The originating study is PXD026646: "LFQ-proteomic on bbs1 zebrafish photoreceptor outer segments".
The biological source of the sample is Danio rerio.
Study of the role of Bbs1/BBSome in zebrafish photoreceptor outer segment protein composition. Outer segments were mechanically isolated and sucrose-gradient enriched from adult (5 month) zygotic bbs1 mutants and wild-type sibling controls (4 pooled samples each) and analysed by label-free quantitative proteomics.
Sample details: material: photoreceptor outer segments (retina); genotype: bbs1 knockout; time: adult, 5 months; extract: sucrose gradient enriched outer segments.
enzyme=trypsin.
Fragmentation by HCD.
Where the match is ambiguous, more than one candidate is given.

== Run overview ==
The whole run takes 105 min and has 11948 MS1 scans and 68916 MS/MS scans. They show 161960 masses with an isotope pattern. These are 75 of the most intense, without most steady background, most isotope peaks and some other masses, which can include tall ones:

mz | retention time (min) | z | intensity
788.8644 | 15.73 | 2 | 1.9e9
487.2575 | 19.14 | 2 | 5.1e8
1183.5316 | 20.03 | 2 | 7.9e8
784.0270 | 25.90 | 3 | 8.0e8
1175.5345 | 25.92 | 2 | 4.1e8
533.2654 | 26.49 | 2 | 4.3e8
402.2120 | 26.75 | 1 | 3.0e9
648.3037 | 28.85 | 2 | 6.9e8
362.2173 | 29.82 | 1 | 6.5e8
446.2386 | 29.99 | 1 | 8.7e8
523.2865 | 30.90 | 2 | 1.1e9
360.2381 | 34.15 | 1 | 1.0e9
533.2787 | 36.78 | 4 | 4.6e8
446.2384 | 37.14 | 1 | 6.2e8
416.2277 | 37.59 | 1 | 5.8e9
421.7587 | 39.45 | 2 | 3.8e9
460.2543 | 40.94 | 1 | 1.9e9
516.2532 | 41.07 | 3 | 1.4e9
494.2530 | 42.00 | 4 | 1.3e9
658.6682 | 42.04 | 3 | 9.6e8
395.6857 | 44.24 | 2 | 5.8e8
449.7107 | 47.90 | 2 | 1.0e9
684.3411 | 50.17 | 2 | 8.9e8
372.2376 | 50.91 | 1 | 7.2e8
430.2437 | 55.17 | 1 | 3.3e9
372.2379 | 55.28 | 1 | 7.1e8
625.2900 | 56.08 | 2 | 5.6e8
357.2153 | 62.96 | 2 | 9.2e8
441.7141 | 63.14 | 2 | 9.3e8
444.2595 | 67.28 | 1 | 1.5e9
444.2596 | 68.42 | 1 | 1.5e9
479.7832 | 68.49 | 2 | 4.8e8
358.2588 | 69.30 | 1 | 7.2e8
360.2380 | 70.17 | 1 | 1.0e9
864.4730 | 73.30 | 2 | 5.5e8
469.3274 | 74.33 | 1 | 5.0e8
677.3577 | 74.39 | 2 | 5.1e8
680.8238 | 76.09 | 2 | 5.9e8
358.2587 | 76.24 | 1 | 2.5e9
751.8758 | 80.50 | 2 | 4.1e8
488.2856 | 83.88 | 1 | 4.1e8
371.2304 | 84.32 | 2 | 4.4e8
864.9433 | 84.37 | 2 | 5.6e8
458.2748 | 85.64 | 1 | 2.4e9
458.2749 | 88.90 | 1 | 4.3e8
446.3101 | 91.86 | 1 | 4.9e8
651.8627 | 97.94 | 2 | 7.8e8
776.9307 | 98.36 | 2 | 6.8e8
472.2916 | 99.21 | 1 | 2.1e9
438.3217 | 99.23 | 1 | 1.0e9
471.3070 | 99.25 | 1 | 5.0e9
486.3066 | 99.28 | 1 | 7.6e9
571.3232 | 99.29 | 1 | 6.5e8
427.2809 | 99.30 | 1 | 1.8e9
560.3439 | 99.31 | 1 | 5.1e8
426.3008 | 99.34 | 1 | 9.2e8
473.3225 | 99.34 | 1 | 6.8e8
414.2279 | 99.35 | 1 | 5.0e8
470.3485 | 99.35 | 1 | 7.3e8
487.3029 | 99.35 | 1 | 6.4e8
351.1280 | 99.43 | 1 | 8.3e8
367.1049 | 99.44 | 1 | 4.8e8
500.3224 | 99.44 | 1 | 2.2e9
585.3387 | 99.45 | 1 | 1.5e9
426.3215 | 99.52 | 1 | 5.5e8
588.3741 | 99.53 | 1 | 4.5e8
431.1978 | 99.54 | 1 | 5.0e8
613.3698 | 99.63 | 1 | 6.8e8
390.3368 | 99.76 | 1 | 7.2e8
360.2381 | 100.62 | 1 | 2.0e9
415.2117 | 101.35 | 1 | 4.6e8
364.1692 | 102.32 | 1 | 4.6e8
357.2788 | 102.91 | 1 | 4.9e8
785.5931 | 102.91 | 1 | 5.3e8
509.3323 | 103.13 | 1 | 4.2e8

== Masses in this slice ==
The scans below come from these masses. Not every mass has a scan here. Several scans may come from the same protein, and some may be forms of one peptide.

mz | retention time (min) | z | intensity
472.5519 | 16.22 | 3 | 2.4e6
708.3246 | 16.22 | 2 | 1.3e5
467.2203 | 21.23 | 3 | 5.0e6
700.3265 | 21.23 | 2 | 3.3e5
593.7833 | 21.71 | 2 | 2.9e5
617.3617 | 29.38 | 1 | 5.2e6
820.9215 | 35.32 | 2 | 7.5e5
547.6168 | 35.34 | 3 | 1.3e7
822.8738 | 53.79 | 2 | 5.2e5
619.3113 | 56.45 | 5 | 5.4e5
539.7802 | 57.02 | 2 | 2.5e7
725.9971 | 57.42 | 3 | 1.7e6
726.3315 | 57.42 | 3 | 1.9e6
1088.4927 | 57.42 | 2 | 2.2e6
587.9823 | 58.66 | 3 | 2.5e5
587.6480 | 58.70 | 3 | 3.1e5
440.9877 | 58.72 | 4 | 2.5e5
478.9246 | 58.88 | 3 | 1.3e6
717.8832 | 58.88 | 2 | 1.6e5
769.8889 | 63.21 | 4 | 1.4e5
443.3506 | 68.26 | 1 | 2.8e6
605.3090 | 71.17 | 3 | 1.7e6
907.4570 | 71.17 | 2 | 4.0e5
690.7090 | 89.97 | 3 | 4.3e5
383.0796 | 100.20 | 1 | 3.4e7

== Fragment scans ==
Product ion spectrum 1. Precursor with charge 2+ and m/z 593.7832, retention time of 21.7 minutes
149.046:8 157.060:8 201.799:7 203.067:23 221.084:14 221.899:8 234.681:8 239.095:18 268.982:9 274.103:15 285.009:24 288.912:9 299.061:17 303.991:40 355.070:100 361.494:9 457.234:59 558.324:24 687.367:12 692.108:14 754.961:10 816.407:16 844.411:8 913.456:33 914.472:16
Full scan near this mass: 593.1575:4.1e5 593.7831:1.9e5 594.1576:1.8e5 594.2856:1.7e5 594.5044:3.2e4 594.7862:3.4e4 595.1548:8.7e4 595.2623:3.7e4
Best match: SDAPEEPQSVK
Probability: 0.99
Protein: Malonyl-CoA-acyl carrier protein transacylase, mitochondrial (mcat, Q5RGV8)
Assigned peaks: 203.067: b2 | 274.103: b3 | 457.234: y8²⁺ | 558.324: y5 | 687.367: y6 | 816.407: y7 | 913.456: y8

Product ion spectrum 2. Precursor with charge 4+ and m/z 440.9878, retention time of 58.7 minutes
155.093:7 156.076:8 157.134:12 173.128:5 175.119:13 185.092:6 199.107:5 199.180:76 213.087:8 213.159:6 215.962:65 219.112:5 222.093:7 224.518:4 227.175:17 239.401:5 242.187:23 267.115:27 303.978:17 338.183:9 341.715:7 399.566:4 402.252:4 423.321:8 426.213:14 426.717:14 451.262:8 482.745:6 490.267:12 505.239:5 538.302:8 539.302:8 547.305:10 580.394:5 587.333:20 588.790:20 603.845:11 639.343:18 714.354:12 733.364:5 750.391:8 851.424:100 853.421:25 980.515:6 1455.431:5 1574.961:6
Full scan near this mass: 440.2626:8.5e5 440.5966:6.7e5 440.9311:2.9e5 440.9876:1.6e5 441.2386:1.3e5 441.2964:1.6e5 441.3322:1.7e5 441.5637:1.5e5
Best match: ALISSLPDIHHDTVSR
Probability: 0.90
Protein: Tubulin-specific chaperone D (tbcd, A0AC58J3K0)
Assigned peaks: 157.134: a2 | 175.119: y1 | 426.213: y7²⁺ | 426.717: y7²⁺ iso1 | 482.745: y8²⁺ | 588.790: y10²⁺ | 714.354: y6 | 750.391: b14²⁺ | 851.424: y7

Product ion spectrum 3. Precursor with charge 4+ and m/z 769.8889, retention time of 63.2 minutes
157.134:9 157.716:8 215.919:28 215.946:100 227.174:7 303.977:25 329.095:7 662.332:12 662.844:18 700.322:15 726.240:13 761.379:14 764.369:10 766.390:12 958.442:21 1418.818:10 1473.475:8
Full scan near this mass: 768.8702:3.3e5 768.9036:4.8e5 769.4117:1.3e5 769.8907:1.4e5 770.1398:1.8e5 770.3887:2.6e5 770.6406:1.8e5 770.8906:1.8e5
Best match: ALSDHHVYLEGTLLKPNMVTAGHSC(cam)PTK
Probability: 0.60
Competing matches: anything else (0.40)
Protein: Fructose-bisphosphate aldolase C-B (aldocb, Q8JH70), if the peptide is right
Assigned peaks: 157.134: a2 | 662.332: b12²⁺ | 700.322: y13²⁺ | 764.369: y14²⁺ | 766.390: b14-H2O²⁺ | 958.442: y9

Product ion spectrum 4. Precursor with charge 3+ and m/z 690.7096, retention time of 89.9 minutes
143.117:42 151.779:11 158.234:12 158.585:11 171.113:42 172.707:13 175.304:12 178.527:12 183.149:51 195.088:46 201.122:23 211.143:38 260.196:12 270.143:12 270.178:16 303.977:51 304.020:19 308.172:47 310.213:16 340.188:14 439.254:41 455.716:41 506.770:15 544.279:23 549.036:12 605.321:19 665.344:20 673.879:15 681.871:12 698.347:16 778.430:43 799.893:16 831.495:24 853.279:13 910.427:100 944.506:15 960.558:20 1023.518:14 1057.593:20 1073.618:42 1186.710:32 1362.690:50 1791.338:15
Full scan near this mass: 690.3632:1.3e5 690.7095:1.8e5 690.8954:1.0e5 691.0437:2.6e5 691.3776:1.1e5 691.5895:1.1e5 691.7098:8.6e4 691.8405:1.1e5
Best match: GIVPIVEPEILPDGEHDLK
Probability: 0.90
Protein: Fructose-bisphosphate aldolase C-B (aldocb, Q8JH70)
Assigned peaks: 143.117: a2 | 171.113: b2 | 260.196: y2 | 270.178: b3 | 310.213: int IVP | 340.188: int PEI | 439.254: int PIVE | 455.716: y8²⁺ | 698.347: y6 | 910.427: y8 | 1023.518: y9 | 1362.690: y12

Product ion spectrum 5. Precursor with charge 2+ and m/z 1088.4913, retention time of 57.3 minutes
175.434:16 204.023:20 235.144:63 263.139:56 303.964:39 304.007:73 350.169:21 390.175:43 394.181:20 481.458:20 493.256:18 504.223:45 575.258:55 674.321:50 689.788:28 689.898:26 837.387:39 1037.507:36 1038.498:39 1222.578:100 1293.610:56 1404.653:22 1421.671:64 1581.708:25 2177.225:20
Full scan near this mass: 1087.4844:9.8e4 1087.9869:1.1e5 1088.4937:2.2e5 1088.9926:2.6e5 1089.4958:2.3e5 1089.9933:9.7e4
Best match: YVSSGTC(cam)GAAGQSLYVANHAY
Probability: 0.99
Protein: Fructose-bisphosphate aldolase C-B (aldocb, Q8JH70)
Assigned peaks: 235.144: a2 | 263.139: b2 | 350.169: b3 | 390.175: y3 | 394.181: int ANHA | 504.223: y4 | 575.258: y5 | 674.321: y6 | 837.387: y7 | 1037.507: y9 | 1222.578: y11 | 1293.610: y12 | 1404.653: y14-NH3 | 1421.671: y14 | 1581.708: y15

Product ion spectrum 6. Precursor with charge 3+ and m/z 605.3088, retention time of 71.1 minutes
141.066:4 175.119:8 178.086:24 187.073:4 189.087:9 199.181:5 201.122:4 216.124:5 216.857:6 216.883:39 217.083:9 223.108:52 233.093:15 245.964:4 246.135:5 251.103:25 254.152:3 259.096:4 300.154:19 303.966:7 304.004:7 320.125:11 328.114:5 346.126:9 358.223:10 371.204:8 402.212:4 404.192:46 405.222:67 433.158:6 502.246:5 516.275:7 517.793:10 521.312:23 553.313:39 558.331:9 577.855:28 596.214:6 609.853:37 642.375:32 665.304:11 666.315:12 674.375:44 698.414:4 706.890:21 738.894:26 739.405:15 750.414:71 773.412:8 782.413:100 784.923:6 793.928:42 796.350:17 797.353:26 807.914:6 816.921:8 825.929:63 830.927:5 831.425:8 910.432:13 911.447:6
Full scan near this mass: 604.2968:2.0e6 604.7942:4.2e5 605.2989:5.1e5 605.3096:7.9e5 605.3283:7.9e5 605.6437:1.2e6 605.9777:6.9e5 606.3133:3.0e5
Best match: YSSEEIAM(ox)ATVTALRR
Probability: 0.99
Protein: Fructose-bisphosphate aldolase C-B (aldocb, Q8JH70)
Assigned peaks: 175.119: y1 | 189.087: int SE-CO | 201.122: int TV | 217.083: int SE | 223.108: a2 | 233.093: b2-H2O | 251.103: b2 | 320.125: b3-H2O | 328.114: int SEE-H2O | 346.126: int SEE | 433.158: int SSEE | 517.793: y9²⁺ | 521.312: y10-CH4SO²⁺ | 553.313: y10²⁺ | 577.855: y11-CH4SO²⁺ | 609.853: y11²⁺ | 642.375: y12-CH4SO²⁺ | 674.375: y12²⁺ | 738.894: y13²⁺ | 750.414: y14-CH4SO²⁺ | 773.412: y14-H2O²⁺ | 782.413: y14²⁺ | 793.928: y15-CH4SO²⁺ | 816.921: y15-H2O²⁺ | 825.929: y15²⁺

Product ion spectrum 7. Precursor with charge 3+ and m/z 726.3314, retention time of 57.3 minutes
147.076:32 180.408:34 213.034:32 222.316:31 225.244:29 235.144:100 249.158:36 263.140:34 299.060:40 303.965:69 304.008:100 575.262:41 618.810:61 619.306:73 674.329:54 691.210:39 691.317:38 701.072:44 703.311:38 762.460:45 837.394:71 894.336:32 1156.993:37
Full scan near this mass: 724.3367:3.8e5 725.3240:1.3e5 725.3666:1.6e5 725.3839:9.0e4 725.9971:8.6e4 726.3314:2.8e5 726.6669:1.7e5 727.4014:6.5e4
Best match: YVSSGTC(cam)GAAGQSLYVANHAY picked at isotope +1
Probability: 0.60
Competing matches: anything else (0.40)
Protein: Fructose-bisphosphate aldolase C-B (aldocb, Q8JH70), if the peptide is right
Assigned peaks: 235.144: a2 | 263.140: b2 | 575.262: y5 | 674.329: y6 | 837.394: y7

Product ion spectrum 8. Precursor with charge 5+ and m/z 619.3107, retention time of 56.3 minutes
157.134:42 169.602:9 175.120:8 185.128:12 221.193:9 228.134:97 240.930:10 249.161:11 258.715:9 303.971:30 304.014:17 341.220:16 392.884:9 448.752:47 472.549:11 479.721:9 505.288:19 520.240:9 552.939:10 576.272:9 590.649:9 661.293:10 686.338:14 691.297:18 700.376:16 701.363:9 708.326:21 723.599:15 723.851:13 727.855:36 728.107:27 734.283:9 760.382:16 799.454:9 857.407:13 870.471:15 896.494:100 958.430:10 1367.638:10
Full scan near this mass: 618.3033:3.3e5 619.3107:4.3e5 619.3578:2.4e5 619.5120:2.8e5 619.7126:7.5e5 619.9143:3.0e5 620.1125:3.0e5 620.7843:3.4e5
Best match: ALSDHHVYLEGTLLKPNM(ox)VTAGHSC(cam)PTK
Probability: 0.90
Protein: Fructose-bisphosphate aldolase C-B (aldocb, Q8JH70)
Assigned peaks: 157.134: a2 | 185.128: b2 | 472.549: y13³⁺ | 479.721: y9²⁺ | 552.939: y15³⁺ | 590.649: y16³⁺ | 661.293: b6 | 686.338: y19³⁺ | 708.326: y13²⁺ | 760.382: b7 | 857.407: y8 | 958.430: y9

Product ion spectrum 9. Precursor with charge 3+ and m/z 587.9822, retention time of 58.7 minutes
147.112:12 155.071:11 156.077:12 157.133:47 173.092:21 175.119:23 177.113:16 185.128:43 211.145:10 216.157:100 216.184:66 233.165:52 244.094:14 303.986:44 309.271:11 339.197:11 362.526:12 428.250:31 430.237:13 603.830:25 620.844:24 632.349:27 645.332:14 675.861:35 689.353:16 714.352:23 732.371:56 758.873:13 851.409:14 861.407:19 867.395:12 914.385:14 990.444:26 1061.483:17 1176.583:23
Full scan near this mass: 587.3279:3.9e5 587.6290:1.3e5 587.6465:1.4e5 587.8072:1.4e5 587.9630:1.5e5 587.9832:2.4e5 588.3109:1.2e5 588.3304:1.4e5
Best match: ALISSLPDIHHDTVSR picked at isotope +1
Probability: 0.90
Protein: Tubulin-specific chaperone D (tbcd, A0AC58J3K0)
Assigned peaks: 157.133: a2 | 175.119: y1 | 185.128: b2 | 645.332: y11²⁺ | 714.352: y6 | 732.371: y13²⁺ | 851.409: y7 | 1176.583: y10

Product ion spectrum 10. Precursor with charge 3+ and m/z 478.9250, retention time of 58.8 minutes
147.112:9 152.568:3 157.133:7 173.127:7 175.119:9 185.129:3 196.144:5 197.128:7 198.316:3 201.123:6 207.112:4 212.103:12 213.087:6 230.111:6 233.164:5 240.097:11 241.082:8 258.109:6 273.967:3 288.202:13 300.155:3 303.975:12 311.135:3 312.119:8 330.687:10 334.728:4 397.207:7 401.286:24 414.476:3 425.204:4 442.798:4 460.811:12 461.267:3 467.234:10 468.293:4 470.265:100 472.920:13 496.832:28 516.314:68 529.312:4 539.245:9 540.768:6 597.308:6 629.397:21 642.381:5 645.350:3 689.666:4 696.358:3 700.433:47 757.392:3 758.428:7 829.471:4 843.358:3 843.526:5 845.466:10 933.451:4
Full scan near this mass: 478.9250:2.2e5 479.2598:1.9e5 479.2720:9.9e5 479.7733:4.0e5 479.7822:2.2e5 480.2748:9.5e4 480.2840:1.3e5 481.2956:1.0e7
Best match: QLLFSADERIDK
Probability: 0.90
Protein: Fructose-bisphosphate aldolase C-B (aldocb, Q8JH70)
Assigned peaks: 147.112: y1 | 330.687: y5²⁺ | 467.234: y8²⁺ | 472.920: parent-H2O³⁺ | 540.768: y9²⁺ | 597.308: y10²⁺ | 757.392: b7-H2O | 933.451: y8

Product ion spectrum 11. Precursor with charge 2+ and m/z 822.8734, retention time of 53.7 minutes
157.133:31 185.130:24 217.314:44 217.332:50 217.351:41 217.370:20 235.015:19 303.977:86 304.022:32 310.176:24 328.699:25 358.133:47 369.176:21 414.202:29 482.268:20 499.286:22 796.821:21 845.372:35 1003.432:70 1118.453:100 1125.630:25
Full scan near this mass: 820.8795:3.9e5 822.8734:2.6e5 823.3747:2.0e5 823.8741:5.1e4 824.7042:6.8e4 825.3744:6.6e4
Best match: ALDNLDGTDYEQYK
Probability: 0.90
Protein: Apolipoprotein A-Ia (apoa1a, O42363)
Assigned peaks: 157.133: a2 | 185.130: b2 | 310.176: y2 | 414.202: b4 | 845.372: y6 | 1003.432: y8 | 1118.453: y9

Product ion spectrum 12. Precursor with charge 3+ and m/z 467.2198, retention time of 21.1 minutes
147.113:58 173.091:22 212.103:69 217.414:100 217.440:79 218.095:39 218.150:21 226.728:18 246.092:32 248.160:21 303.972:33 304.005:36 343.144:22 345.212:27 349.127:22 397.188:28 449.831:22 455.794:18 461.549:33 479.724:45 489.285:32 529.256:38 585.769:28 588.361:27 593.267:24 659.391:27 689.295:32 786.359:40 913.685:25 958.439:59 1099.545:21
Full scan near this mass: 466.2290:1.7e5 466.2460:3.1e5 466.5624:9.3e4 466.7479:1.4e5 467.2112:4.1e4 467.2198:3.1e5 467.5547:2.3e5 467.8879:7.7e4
Best match: PNMVTAGHSC(cam)PTK
Probability: 0.99
Protein: Fructose-bisphosphate aldolase C-B (aldocb, Q8JH70)
Assigned peaks: 147.113: y1 | 173.091: int TA | 212.103: b2 | 218.095: int NM-CO | 246.092: int NM | 248.160: y2 | 343.144: b3 | 345.212: y3 | 461.549: parent-NH3³⁺ | 479.724: y9²⁺ | 529.256: y10²⁺ | 585.769: y11-H2O²⁺ | 786.359: y7 | 958.439: y9

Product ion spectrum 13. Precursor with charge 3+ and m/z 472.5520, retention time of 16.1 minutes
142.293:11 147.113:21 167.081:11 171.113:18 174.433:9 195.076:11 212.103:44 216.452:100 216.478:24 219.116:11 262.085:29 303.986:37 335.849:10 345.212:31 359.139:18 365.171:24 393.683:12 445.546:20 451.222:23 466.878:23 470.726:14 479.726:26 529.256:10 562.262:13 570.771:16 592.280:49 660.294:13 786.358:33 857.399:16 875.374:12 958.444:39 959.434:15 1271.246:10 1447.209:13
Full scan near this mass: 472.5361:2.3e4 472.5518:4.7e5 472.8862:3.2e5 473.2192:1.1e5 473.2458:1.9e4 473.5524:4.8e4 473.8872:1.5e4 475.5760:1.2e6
Compared with scan 12, the neutral mass is about 16.00 Da heavier. Shared peaks include that scan's b2, y1, y3, y7, y9, y9²⁺ and y10²⁺. Moved by the same mass: that scan's b3 to 359.139.
Best match: PNM(ox)VTAGHSC(cam)PTK
Probability: 0.99
Protein: Fructose-bisphosphate aldolase C-B (aldocb, Q8JH70)
Assigned peaks: 147.113: y1 | 195.076: b2-NH3 | 212.103: b2 | 262.085: int NM(ox) | 345.212: y3 | 359.139: b3 | 365.171: y6²⁺ | 393.683: y7²⁺ | 451.222: parent-CH4SO³⁺ | 466.878: parent-NH3³⁺ | 470.726: y9-H2O²⁺ | 479.726: y9²⁺ | 529.256: y10²⁺ | 592.280: y5 | 786.358: y7 | 857.399: y8 | 958.444: y9

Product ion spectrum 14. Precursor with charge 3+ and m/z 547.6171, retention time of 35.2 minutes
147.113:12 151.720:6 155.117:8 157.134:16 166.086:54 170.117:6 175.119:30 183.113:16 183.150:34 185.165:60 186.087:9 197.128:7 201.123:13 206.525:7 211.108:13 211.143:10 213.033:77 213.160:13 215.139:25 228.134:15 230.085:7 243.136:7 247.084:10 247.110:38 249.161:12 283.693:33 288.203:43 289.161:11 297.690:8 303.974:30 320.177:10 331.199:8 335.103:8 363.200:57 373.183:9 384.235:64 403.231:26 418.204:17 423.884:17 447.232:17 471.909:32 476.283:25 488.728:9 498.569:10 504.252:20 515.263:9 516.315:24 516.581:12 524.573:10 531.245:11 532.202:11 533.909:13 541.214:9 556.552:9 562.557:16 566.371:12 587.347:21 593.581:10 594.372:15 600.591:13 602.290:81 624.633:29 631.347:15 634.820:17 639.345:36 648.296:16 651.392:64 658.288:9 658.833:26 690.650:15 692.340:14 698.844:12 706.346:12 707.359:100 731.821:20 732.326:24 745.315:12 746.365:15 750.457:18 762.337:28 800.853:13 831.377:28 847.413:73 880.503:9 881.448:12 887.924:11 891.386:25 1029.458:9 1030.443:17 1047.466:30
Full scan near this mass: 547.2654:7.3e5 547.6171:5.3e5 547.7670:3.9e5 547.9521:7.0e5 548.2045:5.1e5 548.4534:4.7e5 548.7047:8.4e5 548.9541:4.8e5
Best match: RLNPIGVENTEENR
Probability: 0.99
Protein: Fructose-bisphosphate aldolase C-B (aldocb, Q8JH70)
Assigned peaks: 175.119: y1 | 289.161: y2 | 297.690: b5²⁺ | 384.235: b3 | 418.204: y3 | 594.372: b5 | 648.296: y5 | 651.392: b6 | 745.315: y6-NH3 | 750.457: b7 | 762.337: y6 | 891.386: y7 | 1029.458: y9-H2O | 1030.443: y9-NH3 | 1047.466: y9

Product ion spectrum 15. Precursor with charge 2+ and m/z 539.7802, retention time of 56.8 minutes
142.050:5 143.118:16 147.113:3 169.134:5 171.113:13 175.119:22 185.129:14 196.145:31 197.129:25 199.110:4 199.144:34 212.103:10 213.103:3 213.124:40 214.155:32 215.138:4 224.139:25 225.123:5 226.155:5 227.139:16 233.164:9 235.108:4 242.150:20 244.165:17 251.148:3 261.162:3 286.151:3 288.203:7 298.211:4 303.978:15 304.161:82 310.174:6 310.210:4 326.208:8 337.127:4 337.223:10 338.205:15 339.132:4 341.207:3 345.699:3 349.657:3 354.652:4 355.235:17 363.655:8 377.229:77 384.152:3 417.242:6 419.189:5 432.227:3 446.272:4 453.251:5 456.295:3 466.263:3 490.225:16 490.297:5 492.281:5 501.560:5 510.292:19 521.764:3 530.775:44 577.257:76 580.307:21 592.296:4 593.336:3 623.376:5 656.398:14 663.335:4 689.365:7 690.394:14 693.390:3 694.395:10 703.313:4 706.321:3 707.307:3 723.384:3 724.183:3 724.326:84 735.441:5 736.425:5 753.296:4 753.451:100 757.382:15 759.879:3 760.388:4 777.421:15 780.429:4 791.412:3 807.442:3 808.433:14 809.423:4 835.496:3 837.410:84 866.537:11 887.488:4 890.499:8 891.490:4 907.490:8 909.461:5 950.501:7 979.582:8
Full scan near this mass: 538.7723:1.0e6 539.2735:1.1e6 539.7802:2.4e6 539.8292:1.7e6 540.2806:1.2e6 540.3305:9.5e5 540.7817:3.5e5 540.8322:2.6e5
Best match: QLLFSADER
Probability: 0.99
Protein: Fructose-bisphosphate aldolase C-B (aldocb, Q8JH70)
Assigned peaks: 175.119: y1 | 214.155: a2 | 224.139: b2-H2O | 225.123: b2-NH3 | 233.164: int LF-CO | 235.108: int FS | 242.150: b2 | 261.162: int LF | 286.151: y2-H2O | 304.161: y2 | 337.223: b3-H2O | 338.205: b3-NH3 | 355.235: b3 | 419.189: y3 | 490.225: y4 | 530.775: parent-H2O²⁺ | 577.257: y5 | 706.321: y6-H2O | 707.307: y6-NH3 | 724.326: y6 | 757.382: b7-H2O | 837.410: y7 | 950.501: y8

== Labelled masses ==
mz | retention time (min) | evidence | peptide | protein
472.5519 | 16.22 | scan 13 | PNM(ox)VTAGHSC(cam)PTK | aldocb
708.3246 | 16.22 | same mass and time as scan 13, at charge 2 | PNM(ox)VTAGHSC(cam)PTK | aldocb
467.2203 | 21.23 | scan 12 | PNMVTAGHSC(cam)PTK | aldocb
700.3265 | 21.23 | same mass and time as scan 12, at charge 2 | PNMVTAGHSC(cam)PTK | aldocb
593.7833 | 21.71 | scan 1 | SDAPEEPQSVK | mcat
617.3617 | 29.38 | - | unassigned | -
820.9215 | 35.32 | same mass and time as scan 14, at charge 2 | RLNPIGVENTEENR | aldocb
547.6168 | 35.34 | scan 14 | RLNPIGVENTEENR | aldocb
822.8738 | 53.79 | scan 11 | ALDNLDGTDYEQYK | apoa1a
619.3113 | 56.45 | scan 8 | ALSDHHVYLEGTLLKPNM(ox)VTAGHSC(cam)PTK | aldocb
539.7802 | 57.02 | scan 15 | QLLFSADER | aldocb
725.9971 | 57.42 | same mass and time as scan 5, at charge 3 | YVSSGTC(cam)GAAGQSLYVANHAY | aldocb
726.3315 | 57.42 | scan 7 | YVSSGTC(cam)GAAGQSLYVANHAY picked at isotope +1 (uncertain) | aldocb, if the peptide is right
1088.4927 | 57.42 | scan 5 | YVSSGTC(cam)GAAGQSLYVANHAY | aldocb
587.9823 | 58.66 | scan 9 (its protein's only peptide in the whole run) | ALISSLPDIHHDTVSR picked at isotope +1 | tbcd (rests on one peptide)
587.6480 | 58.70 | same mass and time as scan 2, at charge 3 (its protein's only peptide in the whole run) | ALISSLPDIHHDTVSR | tbcd (rests on one peptide)
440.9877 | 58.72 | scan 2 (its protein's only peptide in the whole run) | ALISSLPDIHHDTVSR | tbcd (rests on one peptide)
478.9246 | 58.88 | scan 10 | QLLFSADERIDK | aldocb
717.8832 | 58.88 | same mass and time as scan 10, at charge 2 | QLLFSADERIDK | aldocb
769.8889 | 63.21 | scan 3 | ALSDHHVYLEGTLLKPNMVTAGHSC(cam)PTK (uncertain) | aldocb, if the peptide is right
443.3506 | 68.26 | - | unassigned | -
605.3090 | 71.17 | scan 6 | YSSEEIAM(ox)ATVTALRR | aldocb
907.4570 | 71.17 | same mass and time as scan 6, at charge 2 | YSSEEIAM(ox)ATVTALRR | aldocb
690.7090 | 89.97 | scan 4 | GIVPIVEPEILPDGEHDLK | aldocb
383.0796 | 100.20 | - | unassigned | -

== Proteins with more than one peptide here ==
- Scans 4, 5, 6, 8, 10, 12, 13, 14 and 15: 8 peptides of Fructose-bisphosphate aldolase C-B (aldocb, Q8JH70). These scans cover residues 43-56, 61-72, 182-200, 216-259 and 343-363 of its 363 residues. Scans 3 and 7 may belong here too.